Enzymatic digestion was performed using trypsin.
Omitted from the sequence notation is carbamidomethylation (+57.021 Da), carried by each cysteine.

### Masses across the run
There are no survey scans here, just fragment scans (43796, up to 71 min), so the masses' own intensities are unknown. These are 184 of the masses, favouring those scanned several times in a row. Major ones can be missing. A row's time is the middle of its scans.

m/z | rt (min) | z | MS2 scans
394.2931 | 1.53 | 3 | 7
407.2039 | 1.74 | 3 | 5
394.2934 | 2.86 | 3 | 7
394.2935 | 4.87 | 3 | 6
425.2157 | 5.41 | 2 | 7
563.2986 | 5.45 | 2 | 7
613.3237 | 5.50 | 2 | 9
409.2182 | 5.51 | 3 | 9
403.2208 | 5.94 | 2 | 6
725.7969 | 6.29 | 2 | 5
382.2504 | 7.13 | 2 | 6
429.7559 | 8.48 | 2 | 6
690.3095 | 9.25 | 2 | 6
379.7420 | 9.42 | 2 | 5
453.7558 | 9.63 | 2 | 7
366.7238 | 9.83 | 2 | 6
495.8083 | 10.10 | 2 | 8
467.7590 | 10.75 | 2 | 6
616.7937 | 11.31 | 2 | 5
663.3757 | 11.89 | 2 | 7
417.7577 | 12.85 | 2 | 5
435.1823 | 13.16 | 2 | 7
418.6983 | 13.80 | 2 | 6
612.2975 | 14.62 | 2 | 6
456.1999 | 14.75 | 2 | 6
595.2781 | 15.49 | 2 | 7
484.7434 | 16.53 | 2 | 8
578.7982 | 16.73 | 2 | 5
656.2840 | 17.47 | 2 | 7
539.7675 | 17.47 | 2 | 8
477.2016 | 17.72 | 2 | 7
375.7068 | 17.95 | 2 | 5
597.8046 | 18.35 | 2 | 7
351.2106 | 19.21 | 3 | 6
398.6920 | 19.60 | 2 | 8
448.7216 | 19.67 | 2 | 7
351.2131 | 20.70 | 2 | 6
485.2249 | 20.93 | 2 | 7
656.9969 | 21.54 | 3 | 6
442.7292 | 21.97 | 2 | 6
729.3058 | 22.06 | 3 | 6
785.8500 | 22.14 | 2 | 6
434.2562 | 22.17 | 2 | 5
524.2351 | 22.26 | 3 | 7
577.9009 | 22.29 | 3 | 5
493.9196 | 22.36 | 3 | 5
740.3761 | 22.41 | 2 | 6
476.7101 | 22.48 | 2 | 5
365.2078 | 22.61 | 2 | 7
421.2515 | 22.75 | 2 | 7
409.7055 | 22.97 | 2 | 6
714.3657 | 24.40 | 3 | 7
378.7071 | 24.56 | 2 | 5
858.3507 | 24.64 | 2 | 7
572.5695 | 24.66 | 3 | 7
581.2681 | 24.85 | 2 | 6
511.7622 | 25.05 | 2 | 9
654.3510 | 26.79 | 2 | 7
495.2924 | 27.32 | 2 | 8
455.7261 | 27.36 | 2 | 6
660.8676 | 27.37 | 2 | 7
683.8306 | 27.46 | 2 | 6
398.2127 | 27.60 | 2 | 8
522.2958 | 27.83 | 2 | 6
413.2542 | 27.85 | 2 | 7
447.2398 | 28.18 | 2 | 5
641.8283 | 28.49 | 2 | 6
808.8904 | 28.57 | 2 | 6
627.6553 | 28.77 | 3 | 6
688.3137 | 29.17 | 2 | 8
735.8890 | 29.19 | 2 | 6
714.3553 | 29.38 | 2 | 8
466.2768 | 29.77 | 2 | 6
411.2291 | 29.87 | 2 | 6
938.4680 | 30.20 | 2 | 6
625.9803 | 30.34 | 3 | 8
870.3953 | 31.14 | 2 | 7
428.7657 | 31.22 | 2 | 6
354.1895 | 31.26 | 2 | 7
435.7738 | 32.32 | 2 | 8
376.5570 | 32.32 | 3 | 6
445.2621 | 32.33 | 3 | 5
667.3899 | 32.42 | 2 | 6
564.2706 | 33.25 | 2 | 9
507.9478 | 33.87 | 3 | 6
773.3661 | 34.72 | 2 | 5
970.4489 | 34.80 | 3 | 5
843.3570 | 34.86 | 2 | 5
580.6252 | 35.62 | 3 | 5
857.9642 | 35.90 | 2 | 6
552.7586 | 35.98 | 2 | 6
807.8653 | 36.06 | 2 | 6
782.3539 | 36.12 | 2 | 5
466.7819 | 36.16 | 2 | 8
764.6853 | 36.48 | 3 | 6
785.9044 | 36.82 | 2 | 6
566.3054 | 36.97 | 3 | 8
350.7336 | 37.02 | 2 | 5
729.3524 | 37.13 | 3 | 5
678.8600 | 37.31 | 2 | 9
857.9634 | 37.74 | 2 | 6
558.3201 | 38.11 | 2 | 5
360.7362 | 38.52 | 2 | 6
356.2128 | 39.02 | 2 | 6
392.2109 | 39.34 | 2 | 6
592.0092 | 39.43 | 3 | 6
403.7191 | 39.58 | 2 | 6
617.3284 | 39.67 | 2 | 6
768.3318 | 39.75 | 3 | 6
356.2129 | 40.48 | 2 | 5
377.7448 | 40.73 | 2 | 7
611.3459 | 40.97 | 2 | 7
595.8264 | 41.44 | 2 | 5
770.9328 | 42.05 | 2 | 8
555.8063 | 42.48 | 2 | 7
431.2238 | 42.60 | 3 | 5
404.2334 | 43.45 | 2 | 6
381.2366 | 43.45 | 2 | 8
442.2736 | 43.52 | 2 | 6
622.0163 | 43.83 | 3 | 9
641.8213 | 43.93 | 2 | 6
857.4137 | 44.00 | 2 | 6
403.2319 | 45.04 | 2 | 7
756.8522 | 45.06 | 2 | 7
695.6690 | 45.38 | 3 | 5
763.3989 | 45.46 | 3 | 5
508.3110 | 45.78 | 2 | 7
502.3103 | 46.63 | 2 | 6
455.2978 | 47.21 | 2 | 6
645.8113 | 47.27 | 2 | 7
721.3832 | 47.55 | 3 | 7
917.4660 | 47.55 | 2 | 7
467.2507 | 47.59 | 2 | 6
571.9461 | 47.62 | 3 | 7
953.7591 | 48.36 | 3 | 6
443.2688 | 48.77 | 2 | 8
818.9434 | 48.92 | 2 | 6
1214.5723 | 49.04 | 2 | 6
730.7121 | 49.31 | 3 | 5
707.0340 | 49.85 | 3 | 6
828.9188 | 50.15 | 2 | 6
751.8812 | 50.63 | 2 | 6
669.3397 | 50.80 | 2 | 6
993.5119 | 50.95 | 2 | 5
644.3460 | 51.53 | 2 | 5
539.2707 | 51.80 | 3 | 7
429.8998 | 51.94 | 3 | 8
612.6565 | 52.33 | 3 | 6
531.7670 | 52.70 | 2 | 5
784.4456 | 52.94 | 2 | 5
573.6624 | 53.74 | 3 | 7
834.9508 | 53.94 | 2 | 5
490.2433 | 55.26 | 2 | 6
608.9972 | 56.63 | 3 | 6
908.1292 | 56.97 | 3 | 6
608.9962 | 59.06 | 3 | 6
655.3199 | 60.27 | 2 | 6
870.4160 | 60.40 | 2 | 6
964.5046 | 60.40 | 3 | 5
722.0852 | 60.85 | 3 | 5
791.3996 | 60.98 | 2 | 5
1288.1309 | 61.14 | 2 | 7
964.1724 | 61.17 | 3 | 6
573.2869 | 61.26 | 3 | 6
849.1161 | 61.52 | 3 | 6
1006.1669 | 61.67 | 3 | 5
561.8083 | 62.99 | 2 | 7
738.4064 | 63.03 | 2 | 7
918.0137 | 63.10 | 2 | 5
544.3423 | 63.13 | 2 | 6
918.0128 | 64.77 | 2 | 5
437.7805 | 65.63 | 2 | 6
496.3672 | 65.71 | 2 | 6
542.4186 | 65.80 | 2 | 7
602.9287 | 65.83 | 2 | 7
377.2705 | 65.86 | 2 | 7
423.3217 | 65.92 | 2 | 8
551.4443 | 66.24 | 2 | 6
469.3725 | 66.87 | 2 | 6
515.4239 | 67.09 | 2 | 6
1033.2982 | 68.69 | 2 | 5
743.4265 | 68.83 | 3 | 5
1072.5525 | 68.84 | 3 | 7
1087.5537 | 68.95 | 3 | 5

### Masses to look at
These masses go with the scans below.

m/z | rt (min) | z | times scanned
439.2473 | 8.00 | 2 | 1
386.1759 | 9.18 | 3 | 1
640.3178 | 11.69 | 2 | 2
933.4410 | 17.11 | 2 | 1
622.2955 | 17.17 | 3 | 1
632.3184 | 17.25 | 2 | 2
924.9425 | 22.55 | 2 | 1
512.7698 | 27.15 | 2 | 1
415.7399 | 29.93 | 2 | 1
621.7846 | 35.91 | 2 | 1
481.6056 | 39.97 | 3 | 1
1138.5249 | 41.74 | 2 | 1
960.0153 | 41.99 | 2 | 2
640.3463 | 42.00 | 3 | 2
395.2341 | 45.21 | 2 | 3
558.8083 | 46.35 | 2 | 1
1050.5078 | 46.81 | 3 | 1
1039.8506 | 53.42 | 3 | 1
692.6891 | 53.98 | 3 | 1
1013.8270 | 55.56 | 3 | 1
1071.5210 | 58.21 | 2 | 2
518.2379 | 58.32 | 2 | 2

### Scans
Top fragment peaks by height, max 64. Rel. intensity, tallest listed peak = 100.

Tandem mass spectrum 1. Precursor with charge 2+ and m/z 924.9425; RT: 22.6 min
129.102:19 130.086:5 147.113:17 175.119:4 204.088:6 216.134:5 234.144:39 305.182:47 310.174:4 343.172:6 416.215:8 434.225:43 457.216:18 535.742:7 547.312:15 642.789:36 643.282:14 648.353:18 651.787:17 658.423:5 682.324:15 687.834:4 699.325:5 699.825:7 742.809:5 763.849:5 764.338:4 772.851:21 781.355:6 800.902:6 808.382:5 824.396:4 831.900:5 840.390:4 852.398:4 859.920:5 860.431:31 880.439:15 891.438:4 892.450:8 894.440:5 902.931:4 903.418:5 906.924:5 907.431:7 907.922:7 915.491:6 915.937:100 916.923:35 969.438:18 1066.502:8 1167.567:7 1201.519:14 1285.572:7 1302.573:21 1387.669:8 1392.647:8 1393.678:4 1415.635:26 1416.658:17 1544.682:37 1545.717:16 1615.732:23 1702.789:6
Call: EGRNPQTGETMTIEASK [high, 99%]
Labelled peaks: {"y1-18": 129.10, "y1-17": 130.09, "y1": 147.11, "y2-18": 216.13, "y2": 234.14, "y3": 305.18, "b3": 343.17, "y4-18": 416.22, "y4": 434.23, "b4": 457.22, "b10^2+": 535.74, "y5": 547.31, "b12-18^2+": 642.79, "b12-17^2+": 643.28, "y6": 648.35, "b12^2+": 651.79, "b6": 682.32, "y13-18^2+": 687.83, "b13-18^2+": 699.33, "b13-17^2+": 699.83, "b14-18^2+": 763.85, "b14-17^2+": 764.34, "b14^2+": 772.85, "b15^2+": 808.38, "y15^2+": 831.90, "b8": 840.39, "y16^2+": 860.43, "y8": 880.44, "precursor-18^2+": 915.94, "b9": 969.44, "y10": 1066.50, "y11": 1167.57, "b11": 1201.52, "b12": 1302.57, "y13": 1392.65, "b13": 1415.64, "b14": 1544.68, "b15": 1615.73, "b16": 1702.79}

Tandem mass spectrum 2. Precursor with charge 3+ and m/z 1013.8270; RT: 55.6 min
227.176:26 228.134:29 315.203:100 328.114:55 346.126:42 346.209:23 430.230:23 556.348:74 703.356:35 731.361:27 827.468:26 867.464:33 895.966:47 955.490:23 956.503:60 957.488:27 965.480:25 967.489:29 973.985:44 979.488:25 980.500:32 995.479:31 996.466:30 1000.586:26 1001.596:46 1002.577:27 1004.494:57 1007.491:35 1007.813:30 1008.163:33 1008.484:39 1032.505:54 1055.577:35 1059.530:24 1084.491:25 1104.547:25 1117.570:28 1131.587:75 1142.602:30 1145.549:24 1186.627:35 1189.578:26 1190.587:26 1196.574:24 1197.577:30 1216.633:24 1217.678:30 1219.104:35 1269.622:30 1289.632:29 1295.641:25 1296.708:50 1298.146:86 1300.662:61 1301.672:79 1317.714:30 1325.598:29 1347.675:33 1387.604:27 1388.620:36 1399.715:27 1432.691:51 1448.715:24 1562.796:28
Call: ESEVGTGFDALNEKYVNMVENGILDPAK [high, 99%]
Labelled peaks: {"y3": 315.20, "b3-18": 328.11, "b3": 346.13, "y4": 430.23, "y8": 827.47, "y9": 956.50, "y17^2+": 967.49, "precursor-18^3+": 1007.81, "precursor-17^3+": 1008.16, "y10": 1055.58, "y19^2+": 1059.53, "y11": 1186.63, "y21^2+": 1190.59, "y22^2+": 1219.10, "y23^2+": 1269.62, "y24-17^2+": 1289.63, "y24^2+": 1298.15, "y12": 1300.66, "y12 M+1": 1301.67, "y25^2+": 1347.68, "y13": 1399.72, "y14": 1562.80}

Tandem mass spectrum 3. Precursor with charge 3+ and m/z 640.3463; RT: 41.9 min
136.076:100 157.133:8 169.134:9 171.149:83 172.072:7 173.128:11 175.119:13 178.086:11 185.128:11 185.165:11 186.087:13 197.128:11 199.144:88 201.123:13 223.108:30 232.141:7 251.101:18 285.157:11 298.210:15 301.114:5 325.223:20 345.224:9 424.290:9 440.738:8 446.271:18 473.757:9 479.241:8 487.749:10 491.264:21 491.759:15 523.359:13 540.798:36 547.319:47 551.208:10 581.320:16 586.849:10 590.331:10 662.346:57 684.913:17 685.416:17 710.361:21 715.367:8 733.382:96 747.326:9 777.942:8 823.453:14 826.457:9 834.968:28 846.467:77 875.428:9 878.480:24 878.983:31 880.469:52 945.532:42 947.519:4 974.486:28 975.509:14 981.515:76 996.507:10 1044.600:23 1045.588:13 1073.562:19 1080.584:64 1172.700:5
Call: YSNGEPVKVVIADTTIGR [high, 99%]
Labelled peaks: {"imm(Y)": 136.08, "int. IA-28": 157.13, "int. PV-28": 169.13, "int. NG": 172.07, "y1": 175.12, "int. IA": 185.13, "int. PV": 197.13, "a2": 223.11, "y2": 232.14, "b2": 251.10, "int. NGE": 301.11, "int. PVK": 325.22, "y3": 345.22, "int. PVKV": 424.29, "y4": 446.27, "b9-17^2+": 479.24, "b9^2+": 487.75, "int. PVKVV": 523.36, "y5": 547.32, "b5": 551.21, "y11^2+": 586.85, "y6": 662.35, "y13^2+": 684.91, "y13^2+ M+1": 685.42, "y7-18": 715.37, "y7": 733.38, "b7": 747.33, "y15^2+": 777.94, "y16-17^2+": 826.46, "y16^2+": 834.97, "y8": 846.47, "b8": 875.43, "y17^2+": 878.48, "y17^2+ M+1": 878.98, "y9": 945.53, "b9": 974.49, "y10": 1044.60, "b10": 1073.56, "y11": 1172.70}
Probable second peptide in the scan: VVVTGIEMFRK, charge 2, m/z 639.87; its peaks: b2 199.14, b3 298.21, y4 581.32, y5 710.36, y6 823.45, y7 880.47, y8 981.52, y9 1080.58

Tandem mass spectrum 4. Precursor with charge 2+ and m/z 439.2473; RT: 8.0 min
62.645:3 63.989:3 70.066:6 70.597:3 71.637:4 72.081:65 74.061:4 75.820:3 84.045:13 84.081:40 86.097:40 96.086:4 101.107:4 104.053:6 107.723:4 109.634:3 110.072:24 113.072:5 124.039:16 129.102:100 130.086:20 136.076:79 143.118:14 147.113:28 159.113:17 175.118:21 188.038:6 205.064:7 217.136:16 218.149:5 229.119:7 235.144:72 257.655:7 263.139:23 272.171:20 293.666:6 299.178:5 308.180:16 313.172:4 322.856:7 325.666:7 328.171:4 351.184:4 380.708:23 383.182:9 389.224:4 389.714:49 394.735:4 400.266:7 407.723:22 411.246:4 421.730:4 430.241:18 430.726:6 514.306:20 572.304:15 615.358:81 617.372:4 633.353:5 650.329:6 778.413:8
Call: VYTNKPR [high, 99%]
Labelled peaks: {"imm(P)": 70.07, "imm(V)": 72.08, "imm(T)": 74.06, "imm(K-17)": 84.08, "imm(K)": 101.11, "imm(Y)": 136.08, "y1": 175.12, "a2": 235.14, "y4^2+": 257.66, "b2": 263.14, "y2": 272.17, "y5-18^2+": 299.18, "y5^2+": 308.18, "y6-18^2+": 380.71, "y6^2+": 389.71, "y3": 400.27, "precursor-18^2+": 430.24, "y4": 514.31, "y5": 615.36, "y6": 778.41}

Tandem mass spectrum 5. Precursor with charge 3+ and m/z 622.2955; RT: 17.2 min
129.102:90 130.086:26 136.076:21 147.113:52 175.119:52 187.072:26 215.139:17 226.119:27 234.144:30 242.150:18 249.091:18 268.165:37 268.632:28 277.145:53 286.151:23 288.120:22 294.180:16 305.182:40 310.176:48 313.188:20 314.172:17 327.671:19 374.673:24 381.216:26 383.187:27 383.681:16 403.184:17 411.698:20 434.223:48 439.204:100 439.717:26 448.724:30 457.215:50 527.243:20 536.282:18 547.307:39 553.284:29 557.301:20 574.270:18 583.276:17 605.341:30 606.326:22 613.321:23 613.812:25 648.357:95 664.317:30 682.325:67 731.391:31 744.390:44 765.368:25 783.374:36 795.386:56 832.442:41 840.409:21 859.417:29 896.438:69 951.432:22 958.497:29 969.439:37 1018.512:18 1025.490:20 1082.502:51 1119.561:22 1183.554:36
Against scan 1, this peptide measures about 15.99 Da heavier. Shared peaks include scan 1's b6, b9, y1, y2, y3, y4, y5 and y6. Moved by the same mass: that scan's y8 to 896.44, y10 to 1082.50, y11 to 1183.55.
Call: EGRNPQTGETM(ox)TIEASK [high, 99%]
Labelled peaks: {"y1-18": 129.10, "y1-17": 130.09, "y1": 147.11, "b2": 187.07, "int. TI": 215.14, "int. PQ": 226.12, "y2": 234.14, "int. TM(ox)": 249.09, "b5-18^2+": 268.63, "int. TGE": 288.12, "y3": 305.18, "int. IEA": 314.17, "b7-18^2+": 383.19, "b7-17^2+": 383.68, "b8-18^2+": 411.70, "y4": 434.22, "b4-18": 439.20, "y8-18^2+": 439.72, "y8^2+": 448.72, "b4": 457.22, "y5": 547.31, "y11-18^2+": 583.28, "y6": 648.36, "b6-18": 664.32, "b6": 682.33, "y7-64": 731.39, "b7-18": 765.37, "b7": 783.37, "y7": 795.39, "y8-64": 832.44, "y16-18^2+": 859.42, "y8": 896.44, "b9-18": 951.43, "b9": 969.44, "y9": 1025.49, "y10": 1082.50, "y11": 1183.55}

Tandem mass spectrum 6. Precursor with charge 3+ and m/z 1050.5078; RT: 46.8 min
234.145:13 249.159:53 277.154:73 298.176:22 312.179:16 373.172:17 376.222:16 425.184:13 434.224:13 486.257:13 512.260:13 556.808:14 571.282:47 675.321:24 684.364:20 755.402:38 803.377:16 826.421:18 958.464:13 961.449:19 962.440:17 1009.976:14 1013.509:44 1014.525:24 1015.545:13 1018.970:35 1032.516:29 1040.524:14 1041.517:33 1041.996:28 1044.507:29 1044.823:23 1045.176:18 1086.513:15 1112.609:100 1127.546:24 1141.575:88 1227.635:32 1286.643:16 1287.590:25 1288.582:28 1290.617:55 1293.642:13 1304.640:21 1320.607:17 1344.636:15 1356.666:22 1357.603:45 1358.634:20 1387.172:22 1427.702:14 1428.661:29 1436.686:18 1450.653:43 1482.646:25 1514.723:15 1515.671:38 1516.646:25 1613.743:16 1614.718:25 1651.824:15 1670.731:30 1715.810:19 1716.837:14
Call: IYVSDDGKAHFSISNSAEDPFIAIHAESK with an M+1 precursor [high, 99%]
Labelled peaks: {"y2": 234.15, "a2": 249.16, "b2": 277.15, "b3": 376.22, "y4": 434.22, "y10^2+": 556.81, "y5": 571.28, "y6": 684.36, "y7": 755.40, "y18^2+": 958.46, "b18^2+": 961.45, "y9": 1015.55, "b19^2+": 1018.97, "precursor-17^3+": 1044.51, "b10": 1086.51, "y10": 1112.61, "y21-17^2+": 1127.55, "y11": 1227.64, "b12": 1320.61, "y12": 1356.67, "y26^2+": 1387.17, "y13": 1427.70, "y27^2+": 1436.69, "y14": 1514.72, "y16": 1715.81}

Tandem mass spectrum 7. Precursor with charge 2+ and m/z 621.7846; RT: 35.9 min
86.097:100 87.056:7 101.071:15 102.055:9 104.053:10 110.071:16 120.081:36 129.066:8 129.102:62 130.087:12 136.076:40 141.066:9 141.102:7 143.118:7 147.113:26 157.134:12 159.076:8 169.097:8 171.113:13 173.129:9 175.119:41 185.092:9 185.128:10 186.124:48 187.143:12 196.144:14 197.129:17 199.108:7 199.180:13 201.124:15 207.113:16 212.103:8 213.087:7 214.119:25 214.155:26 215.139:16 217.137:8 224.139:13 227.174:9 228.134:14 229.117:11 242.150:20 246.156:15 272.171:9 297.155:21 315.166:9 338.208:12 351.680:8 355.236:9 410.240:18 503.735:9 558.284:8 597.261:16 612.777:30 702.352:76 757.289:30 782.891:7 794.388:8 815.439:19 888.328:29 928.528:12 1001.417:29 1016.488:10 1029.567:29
Call: QLLMCSGYDR [high, 99%]
Labelled peaks: {"imm(L/I)": 86.10, "a1": 101.07, "imm(M)": 104.05, "imm(Y)": 136.08, "y1": 175.12, "a2": 214.16, "b2-18": 224.14, "b2": 242.15, "b3-17": 338.21, "b3": 355.24, "y5": 597.26, "precursor-18^2+": 612.78, "y6": 757.29, "y7": 888.33, "y8": 1001.42}

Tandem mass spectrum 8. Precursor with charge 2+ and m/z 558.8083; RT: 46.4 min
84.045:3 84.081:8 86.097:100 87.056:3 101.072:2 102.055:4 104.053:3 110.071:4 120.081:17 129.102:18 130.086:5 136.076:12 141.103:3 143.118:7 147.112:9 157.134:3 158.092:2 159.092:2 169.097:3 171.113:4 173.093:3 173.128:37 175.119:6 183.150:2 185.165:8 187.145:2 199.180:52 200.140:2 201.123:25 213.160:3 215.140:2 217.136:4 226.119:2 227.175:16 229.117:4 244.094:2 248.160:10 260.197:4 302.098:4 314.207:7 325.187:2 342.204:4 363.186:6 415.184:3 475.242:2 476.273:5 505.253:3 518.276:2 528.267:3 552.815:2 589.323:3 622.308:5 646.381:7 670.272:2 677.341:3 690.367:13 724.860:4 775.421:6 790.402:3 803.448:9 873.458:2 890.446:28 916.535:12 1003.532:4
Call: LLDEGLLDTK [fairly high, 90%]
Labelled peaks: {"imm(E-18)": 84.05, "imm(K-17)": 84.08, "imm(L/I)": 86.10, "imm(E)": 102.06, "y1-18": 129.10, "y1-17": 130.09, "int. GL-28": 143.12, "y1": 147.11, "int. GL": 171.11, "a2": 199.18, "int. LD-28": 201.12, "b2": 227.18, "int. LD": 229.12, "y2": 248.16, "int. DEG": 302.10, "a3": 314.21, "b3": 342.20, "y3": 363.19, "int. LDEG": 415.18, "y4": 476.27, "b5": 528.27, "y6": 646.38, "y7": 775.42, "y8": 890.45, "y9": 1003.53}

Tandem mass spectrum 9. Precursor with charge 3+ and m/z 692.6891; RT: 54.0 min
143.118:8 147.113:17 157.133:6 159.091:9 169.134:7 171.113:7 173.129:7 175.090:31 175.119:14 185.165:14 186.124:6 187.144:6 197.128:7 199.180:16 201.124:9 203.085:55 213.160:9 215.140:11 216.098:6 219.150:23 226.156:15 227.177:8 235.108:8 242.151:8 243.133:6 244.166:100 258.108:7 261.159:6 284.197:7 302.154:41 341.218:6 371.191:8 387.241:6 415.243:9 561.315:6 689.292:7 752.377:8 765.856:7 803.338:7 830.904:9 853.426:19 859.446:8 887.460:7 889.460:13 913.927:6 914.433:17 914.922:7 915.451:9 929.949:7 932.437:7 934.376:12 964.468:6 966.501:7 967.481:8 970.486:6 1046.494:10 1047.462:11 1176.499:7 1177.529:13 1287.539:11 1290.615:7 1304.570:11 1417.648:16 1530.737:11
Call: MAVIIKELMNGCDKLDPK with an M+1 precursor [very low, 35%]; alternatively something unlisted [medium, 65%]
Labelled peaks: {"int. AV-28": 143.12, "y1": 147.11, "int. AV": 171.11, "a2": 175.09, "int. VI-28": 185.17, "int. II-28": 199.18, "b2": 203.09, "int. VI": 213.16, "int. EL-28": 215.14, "y2-18": 226.16, "int. II": 227.18, "int. EL": 243.13, "y2": 244.17, "int. AVI": 284.20, "b3": 302.15, "a4": 387.24, "b4": 415.24, "y15^2+": 887.46, "y8-18": 914.43, "y9": 1046.49, "y10": 1177.53, "y11": 1290.62, "y13-17": 1530.74}

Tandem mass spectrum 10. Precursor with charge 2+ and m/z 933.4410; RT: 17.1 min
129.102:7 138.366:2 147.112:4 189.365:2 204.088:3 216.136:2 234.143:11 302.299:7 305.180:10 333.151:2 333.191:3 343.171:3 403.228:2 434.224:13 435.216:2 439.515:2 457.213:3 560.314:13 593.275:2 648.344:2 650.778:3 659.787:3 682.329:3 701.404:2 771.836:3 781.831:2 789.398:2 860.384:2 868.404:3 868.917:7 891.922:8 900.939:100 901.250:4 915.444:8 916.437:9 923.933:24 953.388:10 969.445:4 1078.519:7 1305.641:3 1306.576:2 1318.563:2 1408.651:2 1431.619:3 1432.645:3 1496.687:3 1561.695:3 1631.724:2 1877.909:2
Call: EGRNPQTGETM(ox)TIEASK with an M+1 precursor [high, 99%]
Labelled peaks: {"y1-18": 129.10, "y1": 147.11, "y2-18": 216.14, "y2": 234.14, "y3": 305.18, "b3": 343.17, "y4": 434.22, "b4": 457.21, "y6": 648.34, "b12-18^2+": 650.78, "b12^2+": 659.79, "b6": 682.33, "b14-18^2+": 771.84, "y16^2+": 868.40, "precursor-64^2+": 900.94, "precursor-18^2+": 923.93, "b9": 969.45, "b12": 1318.56, "y13": 1408.65, "b14-64": 1496.69, "b15": 1631.72}

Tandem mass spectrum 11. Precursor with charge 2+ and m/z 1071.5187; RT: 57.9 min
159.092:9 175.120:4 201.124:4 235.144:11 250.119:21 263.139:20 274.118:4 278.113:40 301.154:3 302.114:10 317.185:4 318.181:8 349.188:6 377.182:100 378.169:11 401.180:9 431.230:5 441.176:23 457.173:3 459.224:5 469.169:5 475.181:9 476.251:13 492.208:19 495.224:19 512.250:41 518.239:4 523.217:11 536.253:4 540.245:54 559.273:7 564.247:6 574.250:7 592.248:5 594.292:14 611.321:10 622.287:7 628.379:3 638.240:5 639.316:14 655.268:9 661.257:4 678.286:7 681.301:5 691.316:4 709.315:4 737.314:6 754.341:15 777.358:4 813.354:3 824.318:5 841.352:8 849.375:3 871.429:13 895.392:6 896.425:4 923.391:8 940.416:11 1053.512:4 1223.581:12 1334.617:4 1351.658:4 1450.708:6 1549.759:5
Call: EDFTVVVQPFFENVDMPK with an M+1 precursor [low, 50%]; alternatively HDSVTVSGNRWYRHSQGR [very low, 20%]; alternatively something unlisted [very low, 30%]
Labelled peaks for the leading candidate: {"b4-18": 475.18, "b5-18": 574.25, "b6": 691.32, "y10": 1223.58, "y11-17": 1334.62, "y11": 1351.66, "y12": 1450.71, "y13": 1549.76}

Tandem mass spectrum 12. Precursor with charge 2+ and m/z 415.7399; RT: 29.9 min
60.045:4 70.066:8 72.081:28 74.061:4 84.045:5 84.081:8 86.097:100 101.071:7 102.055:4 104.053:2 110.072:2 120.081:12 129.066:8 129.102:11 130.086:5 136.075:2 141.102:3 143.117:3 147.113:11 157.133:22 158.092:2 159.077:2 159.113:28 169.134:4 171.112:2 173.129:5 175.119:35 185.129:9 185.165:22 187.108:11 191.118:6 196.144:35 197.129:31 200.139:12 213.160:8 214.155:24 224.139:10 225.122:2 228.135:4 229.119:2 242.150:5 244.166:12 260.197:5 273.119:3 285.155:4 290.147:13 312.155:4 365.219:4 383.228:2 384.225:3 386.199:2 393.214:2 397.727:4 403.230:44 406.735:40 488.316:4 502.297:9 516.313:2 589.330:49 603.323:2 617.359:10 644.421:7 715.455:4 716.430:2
Call: QISVLDR [fairly high, 90%]
Labelled peaks: {"imm(S)": 60.05, "imm(V)": 72.08, "imm(Q-17)": 84.05, "imm(L/I)": 86.10, "a1": 101.07, "y1-17": 158.09, "int. SV-28": 159.11, "y1": 175.12, "int. VL-28": 185.17, "int. SV": 187.11, "int. VL": 213.16, "a2": 214.16, "b2-18": 224.14, "b2-17": 225.12, "int. LD": 229.12, "b2": 242.15, "y2-17": 273.12, "y2": 290.15, "b3-17": 312.16, "y3-17": 386.20, "y3": 403.23, "precursor-18^2+": 406.74, "y4": 502.30, "y5": 589.33}

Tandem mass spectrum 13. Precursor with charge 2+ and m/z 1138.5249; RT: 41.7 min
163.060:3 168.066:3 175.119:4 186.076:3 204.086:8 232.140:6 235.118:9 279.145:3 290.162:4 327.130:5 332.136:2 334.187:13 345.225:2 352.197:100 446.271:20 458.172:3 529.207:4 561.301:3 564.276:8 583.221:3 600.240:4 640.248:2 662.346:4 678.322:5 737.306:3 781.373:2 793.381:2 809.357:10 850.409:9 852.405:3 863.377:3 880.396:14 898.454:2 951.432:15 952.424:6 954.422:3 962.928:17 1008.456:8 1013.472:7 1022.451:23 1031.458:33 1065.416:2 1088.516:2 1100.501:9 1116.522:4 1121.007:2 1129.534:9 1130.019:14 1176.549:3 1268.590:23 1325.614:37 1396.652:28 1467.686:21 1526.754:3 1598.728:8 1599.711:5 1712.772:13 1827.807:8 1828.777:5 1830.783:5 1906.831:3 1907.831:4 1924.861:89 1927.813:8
Call: TLHPDNMAAGPASYGMTDTLGR [high, 99%]
Labelled peaks: {"y1": 175.12, "y2": 232.14, "int. HP": 235.12, "int. PDN": 327.13, "b3-18": 334.19, "y3": 345.23, "b3": 352.20, "y4": 446.27, "int. PDNM": 458.17, "int. PDNMA": 529.21, "y5": 561.30, "b5": 564.28, "int. PDNMAA": 600.24, "y6": 662.35, "b6": 678.32, "y7": 793.38, "b7": 809.36, "y8": 850.41, "a8": 852.41, "b8-17": 863.38, "b8": 880.40, "b9": 951.43, "y19-17^2+": 954.42, "y19^2+": 962.93, "b10": 1008.46, "y9": 1013.47, "y20-18^2+": 1022.45, "y20^2+": 1031.46, "y10": 1100.50, "precursor-17^2+": 1130.02, "b12": 1176.55, "y12": 1268.59, "y13": 1325.61, "y14": 1396.65, "y15": 1467.69, "y16": 1598.73, "y17": 1712.77, "y18": 1827.81, "b18": 1830.78, "y19-18": 1906.83, "y19-17": 1907.83, "y19": 1924.86}

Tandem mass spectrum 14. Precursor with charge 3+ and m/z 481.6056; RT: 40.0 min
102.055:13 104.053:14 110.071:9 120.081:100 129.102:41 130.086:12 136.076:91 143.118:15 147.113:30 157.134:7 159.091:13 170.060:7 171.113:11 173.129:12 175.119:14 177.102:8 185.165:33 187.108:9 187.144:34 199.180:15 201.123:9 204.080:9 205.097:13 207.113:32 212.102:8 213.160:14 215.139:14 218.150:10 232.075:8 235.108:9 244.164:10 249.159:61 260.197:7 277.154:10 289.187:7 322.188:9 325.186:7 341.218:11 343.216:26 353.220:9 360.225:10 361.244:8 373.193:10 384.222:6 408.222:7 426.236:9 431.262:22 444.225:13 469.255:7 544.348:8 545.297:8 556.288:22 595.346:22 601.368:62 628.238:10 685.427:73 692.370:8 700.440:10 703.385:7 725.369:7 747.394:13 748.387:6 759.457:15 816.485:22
Call: VICAPTTVGIAAAAK [high, 99%]
Labelled peaks: {"y1-18": 129.10, "y1-17": 130.09, "y1": 147.11, "a2": 185.17, "y2-17": 201.12, "b2": 213.16, "y2": 218.15, "y3": 289.19, "int. VGIA": 341.22, "y4": 360.23, "b3": 373.19, "y5": 431.26, "b4": 444.23, "y6": 544.35, "y7": 601.37, "y8": 700.44, "b7-18": 725.37}

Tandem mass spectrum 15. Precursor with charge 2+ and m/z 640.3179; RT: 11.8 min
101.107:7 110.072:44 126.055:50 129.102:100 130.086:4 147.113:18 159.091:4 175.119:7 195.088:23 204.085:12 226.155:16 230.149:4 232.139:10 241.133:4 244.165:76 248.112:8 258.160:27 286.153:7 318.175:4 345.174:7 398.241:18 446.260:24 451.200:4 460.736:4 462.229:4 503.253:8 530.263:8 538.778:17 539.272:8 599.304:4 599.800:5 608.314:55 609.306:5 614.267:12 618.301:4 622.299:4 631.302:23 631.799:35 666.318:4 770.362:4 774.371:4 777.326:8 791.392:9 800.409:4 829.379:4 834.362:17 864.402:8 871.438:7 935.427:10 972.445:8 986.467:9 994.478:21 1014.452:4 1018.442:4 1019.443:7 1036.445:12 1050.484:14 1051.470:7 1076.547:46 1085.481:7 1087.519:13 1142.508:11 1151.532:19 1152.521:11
Call: KTDAGM(ox)VDTTPK [fairly high, 90%]
Labelled peaks: {"a1": 101.11, "y1-18": 129.10, "y1-17": 130.09, "y1": 147.11, "y2-18": 226.16, "b2": 230.15, "y2": 244.17, "b3": 345.17, "y4": 446.26, "precursor-64^2+": 608.31, "precursor-18^2+": 631.30, "precursor-17^2+": 631.80, "b8-64": 770.36, "y8-64": 800.41, "b8": 834.36, "y8": 864.40, "b9": 935.43, "b10-18": 1018.44, "b10-17": 1019.44, "b10": 1036.45, "y10": 1050.48, "y11-64": 1087.52, "y11": 1151.53}

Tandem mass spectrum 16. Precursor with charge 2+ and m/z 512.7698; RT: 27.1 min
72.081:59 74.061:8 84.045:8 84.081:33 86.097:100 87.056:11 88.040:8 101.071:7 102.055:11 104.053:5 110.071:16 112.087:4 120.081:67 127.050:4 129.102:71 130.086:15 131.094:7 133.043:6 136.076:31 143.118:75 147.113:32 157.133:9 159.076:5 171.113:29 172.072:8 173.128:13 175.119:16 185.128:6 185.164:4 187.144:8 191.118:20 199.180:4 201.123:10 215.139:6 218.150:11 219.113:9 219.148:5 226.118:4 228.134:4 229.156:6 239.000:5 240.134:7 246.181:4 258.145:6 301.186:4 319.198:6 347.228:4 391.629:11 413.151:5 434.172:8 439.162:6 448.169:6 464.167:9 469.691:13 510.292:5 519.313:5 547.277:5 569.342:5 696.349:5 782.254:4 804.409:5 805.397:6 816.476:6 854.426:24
Call: AVGTADYSIK [high, 99%]
Labelled peaks: {"imm(V)": 72.08, "imm(T)": 74.06, "imm(K-17)": 84.08, "imm(L/I)": 86.10, "imm(D)": 88.04, "y1-18": 129.10, "y1-17": 130.09, "imm(Y)": 136.08, "a2": 143.12, "y1": 147.11, "int. GT": 159.08, "b2": 171.11, "int. SI-28": 173.13, "int. SI": 201.12, "b3": 228.13, "int. VGT-18": 240.13, "int. VGT": 258.15, "y3": 347.23, "y4": 510.29, "y6": 696.35, "y8": 854.43}

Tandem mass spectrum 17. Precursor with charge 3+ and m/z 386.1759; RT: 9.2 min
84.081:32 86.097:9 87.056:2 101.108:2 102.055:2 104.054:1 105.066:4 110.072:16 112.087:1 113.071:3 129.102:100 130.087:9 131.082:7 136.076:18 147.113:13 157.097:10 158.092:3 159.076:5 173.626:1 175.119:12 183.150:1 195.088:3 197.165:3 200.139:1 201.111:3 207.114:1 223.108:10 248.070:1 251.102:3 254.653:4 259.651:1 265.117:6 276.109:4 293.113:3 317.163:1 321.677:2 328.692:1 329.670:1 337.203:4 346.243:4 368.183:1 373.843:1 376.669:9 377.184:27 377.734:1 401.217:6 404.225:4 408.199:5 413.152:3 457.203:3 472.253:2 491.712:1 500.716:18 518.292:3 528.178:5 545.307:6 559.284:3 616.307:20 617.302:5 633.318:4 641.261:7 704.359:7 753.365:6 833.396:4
Call: GVSCHGSAPER [high, 99%]
Labelled peaks: {"imm(E)": 102.06, "imm(H)": 110.07, "imm(R-17)": 112.09, "a2": 129.10, "int. SA-28": 131.08, "b2": 157.10, "y1-17": 158.09, "int. SA": 159.08, "y1": 175.12, "int. HG": 195.09, "y3^2+": 201.11, "int. SC": 248.07, "y7-18^2+": 368.18, "y7^2+": 377.18, "y3": 401.22, "y8^2+": 457.20, "y4": 472.25, "b10^2+": 491.71, "y9^2+": 500.72, "y5": 559.28, "y6": 616.31, "y7": 753.37}

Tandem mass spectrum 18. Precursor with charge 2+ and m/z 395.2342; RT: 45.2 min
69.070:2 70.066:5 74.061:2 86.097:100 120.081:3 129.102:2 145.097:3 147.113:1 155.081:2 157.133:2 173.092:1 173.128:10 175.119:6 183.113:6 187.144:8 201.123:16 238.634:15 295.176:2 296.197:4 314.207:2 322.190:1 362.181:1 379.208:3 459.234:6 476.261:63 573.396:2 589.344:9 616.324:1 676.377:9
Call: ISIPGFR [fairly high, 95%]
Labelled peaks: {"imm(P)": 70.07, "imm(L/I)": 86.10, "imm(F)": 120.08, "int. PG": 155.08, "a2": 173.13, "y1": 175.12, "b2-18": 183.11, "b2": 201.12, "y4^2+": 238.63, "y5^2+": 295.18, "b3-18": 296.20, "b3": 314.21, "y2": 322.19, "y3-17": 362.18, "y3": 379.21, "y4-17": 459.23, "y4": 476.26, "y5": 589.34, "y6": 676.38}

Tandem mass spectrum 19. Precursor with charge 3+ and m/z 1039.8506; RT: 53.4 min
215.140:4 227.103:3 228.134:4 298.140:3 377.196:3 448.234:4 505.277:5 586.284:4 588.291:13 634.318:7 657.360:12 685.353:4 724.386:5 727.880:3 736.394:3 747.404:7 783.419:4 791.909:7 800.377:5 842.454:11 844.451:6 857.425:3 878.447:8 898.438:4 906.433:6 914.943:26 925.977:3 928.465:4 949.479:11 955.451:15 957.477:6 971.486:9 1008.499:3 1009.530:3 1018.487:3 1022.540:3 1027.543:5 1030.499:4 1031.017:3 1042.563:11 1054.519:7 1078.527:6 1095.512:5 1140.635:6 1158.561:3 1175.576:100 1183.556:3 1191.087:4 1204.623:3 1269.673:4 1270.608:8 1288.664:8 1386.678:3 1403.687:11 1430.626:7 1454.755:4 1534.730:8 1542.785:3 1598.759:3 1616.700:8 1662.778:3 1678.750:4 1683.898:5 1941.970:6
Call: AKEDAAVDKVIENAQMDIPEAMIETQTR with an M+1 precursor [high, 99%]
Labelled peaks: {"int. PE": 227.10, "int. PEA": 298.14, "y4": 505.28, "b6": 586.28, "y10^2+": 588.29, "y5": 634.32, "a7": 657.36, "b7": 685.35, "b14^2+": 727.88, "y6": 747.40, "b15^2+": 791.91, "b8": 800.38, "b16^2+": 857.43, "y7": 878.45, "b17-17^2+": 906.43, "b17^2+": 914.94, "b9": 928.47, "y8": 949.48, "b18^2+": 971.49, "b10-18": 1009.53, "b10": 1027.54, "y9": 1078.53, "b11": 1140.64, "y10-17": 1158.56, "y10": 1175.58, "b12": 1269.67, "y11": 1288.66, "y12": 1403.69, "b14": 1454.76, "y13": 1534.73, "y14": 1662.78, "b18": 1941.97}

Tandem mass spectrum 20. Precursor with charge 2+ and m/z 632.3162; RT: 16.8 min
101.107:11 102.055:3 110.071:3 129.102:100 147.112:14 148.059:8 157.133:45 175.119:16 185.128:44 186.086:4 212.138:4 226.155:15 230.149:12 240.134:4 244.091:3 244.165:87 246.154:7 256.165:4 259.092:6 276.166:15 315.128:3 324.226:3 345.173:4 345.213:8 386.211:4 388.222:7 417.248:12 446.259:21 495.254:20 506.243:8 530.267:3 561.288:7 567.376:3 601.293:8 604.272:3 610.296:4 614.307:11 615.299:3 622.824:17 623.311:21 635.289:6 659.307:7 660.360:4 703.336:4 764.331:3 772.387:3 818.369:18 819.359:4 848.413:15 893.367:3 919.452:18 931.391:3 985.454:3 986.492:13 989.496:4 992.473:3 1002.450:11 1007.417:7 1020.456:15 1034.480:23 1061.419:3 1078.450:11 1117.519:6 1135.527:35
Relative to scan 15, this peptide measures about 16.00 Da lighter. Recurring here: that scan's b2, b3, y1, y2 and y4. Shifted by that mass: scan 15's b8 to 818.37, b10 to 1020.46, y8 to 848.41, y10 to 1034.48, y11 to 1135.53.
Call: KTDAGMVDTTPK [high, 99%]
Labelled peaks: {"a1": 101.11, "y1-18": 129.10, "y1": 147.11, "b2-18": 212.14, "y2-18": 226.16, "b2": 230.15, "int. DAG": 244.09, "y2": 244.17, "b3": 345.17, "y3": 345.21, "y4": 446.26, "y5": 561.29, "b6": 604.27, "precursor-18^2+": 623.31, "y6": 660.36, "b7": 703.34, "b8": 818.37, "y8": 848.41, "y9": 919.45, "a10": 992.47, "b10-18": 1002.45, "b10": 1020.46, "y10": 1034.48, "b11": 1117.52, "y11": 1135.53}

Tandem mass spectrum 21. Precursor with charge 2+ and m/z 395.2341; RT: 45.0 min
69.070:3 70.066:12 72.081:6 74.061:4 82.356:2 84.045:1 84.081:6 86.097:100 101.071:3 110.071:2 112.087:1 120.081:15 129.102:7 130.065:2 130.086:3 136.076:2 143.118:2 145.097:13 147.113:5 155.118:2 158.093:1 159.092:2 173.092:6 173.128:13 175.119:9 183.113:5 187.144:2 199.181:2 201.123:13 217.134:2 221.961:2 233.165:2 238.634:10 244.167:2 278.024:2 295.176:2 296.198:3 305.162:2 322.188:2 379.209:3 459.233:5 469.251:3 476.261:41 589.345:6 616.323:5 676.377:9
The same precursor as scan 18 and at about the same time. The peaks in common include scan 18's y1, y2, y3, y4, y4^2+, y5, y5^2+ and y6.
Call: ISIPGFR [fairly high, 95%]
Labelled peaks: {"imm(P)": 70.07, "imm(L/I)": 86.10, "imm(R-17)": 112.09, "imm(F)": 120.08, "y1-17": 158.09, "a2": 173.13, "y1": 175.12, "b2-18": 183.11, "b2": 201.12, "y4^2+": 238.63, "y5^2+": 295.18, "b3-18": 296.20, "y2-17": 305.16, "y2": 322.19, "y3": 379.21, "y4-17": 459.23, "y4": 476.26, "y5": 589.35, "y6": 676.38}

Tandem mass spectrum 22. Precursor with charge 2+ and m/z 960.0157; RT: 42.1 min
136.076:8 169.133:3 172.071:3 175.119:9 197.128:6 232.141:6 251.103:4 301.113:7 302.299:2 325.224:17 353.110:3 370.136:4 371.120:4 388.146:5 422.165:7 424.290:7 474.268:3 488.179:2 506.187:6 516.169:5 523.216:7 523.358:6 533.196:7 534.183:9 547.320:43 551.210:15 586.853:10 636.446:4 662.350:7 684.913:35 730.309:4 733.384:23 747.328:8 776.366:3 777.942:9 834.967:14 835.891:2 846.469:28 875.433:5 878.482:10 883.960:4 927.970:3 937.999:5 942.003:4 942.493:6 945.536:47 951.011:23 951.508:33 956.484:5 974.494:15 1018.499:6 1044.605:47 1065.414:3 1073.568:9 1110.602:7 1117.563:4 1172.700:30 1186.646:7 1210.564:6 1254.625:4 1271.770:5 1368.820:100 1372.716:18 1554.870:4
Same neutral mass as scan 3, at another charge and at about the same time. Shared peaks include that scan's y9, y10, y11, y11^2+, y13^2+, y15^2+, y16^2+ and y17^2+.
Call: YSNGEPVKVVIADTTIGR [high, 99%]
Labelled peaks: {"imm(Y)": 136.08, "int. PV-28": 169.13, "int. NG": 172.07, "y1": 175.12, "int. PV": 197.13, "y2": 232.14, "b2": 251.10, "int. NGE": 301.11, "int. PVK": 325.22, "int. SNGE": 388.15, "b4": 422.17, "int. PVKV": 424.29, "a5": 523.22, "int. PVKVV": 523.36, "b5-18": 533.20, "b5-17": 534.18, "y5": 547.32, "b5": 551.21, "y11^2+": 586.85, "int. PVKVVI": 636.45, "y6": 662.35, "y13^2+": 684.91, "b7-17": 730.31, "y7": 733.38, "b7": 747.33, "y15^2+": 777.94, "y16^2+": 834.97, "y8": 846.47, "b8": 875.43, "y17^2+": 878.48, "y9": 945.54, "precursor-18^2+": 951.01, "precursor-17^2+": 951.51, "b9-18": 956.48, "b9": 974.49, "y10": 1044.61, "b10": 1073.57, "y11": 1172.70, "b11": 1186.65, "y12": 1271.77, "y13": 1368.82, "b13": 1372.72}

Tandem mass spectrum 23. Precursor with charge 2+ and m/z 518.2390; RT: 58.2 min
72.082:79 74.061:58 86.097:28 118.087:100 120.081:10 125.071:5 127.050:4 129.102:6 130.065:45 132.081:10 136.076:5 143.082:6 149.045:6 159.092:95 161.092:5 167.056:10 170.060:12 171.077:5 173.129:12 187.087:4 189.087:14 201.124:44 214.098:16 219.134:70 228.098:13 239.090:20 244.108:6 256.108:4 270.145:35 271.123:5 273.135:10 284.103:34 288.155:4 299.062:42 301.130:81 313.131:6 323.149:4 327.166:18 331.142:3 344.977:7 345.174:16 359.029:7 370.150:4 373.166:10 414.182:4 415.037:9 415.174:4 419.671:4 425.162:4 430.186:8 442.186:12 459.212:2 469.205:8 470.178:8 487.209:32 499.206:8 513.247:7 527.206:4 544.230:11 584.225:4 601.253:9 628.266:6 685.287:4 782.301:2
Call: WNWWGSTV [fairly high, 90%]
Labelled peaks: {"imm(V)": 72.08, "imm(T)": 74.06, "y1": 118.09, "imm(W)": 159.09, "int. ST-28": 161.09, "int. ST-18": 171.08, "int. ST": 189.09, "y2-18": 201.12, "y2": 219.13, "int. WG": 244.11, "a2": 273.14, "b2-17": 284.10, "y3-18": 288.16, "b2": 301.13, "int. WGS-18": 313.13, "int. WGS": 331.14, "y4-18": 345.17, "int. WW": 373.17, "int. WWG": 430.19, "a3": 459.21, "b3-18": 469.21, "b3-17": 470.18, "b3": 487.21, "int. NWWG": 544.23}

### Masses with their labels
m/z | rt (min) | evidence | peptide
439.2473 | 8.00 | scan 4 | VYTNKPR
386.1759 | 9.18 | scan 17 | GVSCHGSAPER
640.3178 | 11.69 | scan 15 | KTDAGM(ox)VDTTPK
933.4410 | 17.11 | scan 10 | EGRNPQTGETM(ox)TIEASK with an M+1 precursor
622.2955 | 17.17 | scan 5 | EGRNPQTGETM(ox)TIEASK
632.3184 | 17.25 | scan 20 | KTDAGMVDTTPK
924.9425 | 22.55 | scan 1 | EGRNPQTGETMTIEASK
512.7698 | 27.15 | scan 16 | AVGTADYSIK
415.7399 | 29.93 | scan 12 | QISVLDR
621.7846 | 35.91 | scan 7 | QLLMCSGYDR
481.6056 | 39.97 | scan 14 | VICAPTTVGIAAAAK
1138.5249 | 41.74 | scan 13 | TLHPDNMAAGPASYGMTDTLGR
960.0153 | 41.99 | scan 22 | YSNGEPVKVVIADTTIGR
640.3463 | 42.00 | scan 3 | YSNGEPVKVVIADTTIGR
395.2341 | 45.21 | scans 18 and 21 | ISIPGFR
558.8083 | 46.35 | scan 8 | LLDEGLLDTK
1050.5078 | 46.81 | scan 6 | IYVSDDGKAHFSISNSAEDPFIAIHAESK with an M+1 precursor
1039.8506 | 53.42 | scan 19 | AKEDAAVDKVIENAQMDIPEAMIETQTR with an M+1 precursor
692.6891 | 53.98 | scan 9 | MAVIIKELMNGCDKLDPK with an M+1 precursor (only a guess)
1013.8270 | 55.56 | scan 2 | ESEVGTGFDALNEKYVNMVENGILDPAK
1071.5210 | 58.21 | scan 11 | EDFTVVVQPFFENVDMPK with an M+1 precursor (only a guess)
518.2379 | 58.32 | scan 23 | WNWWGSTV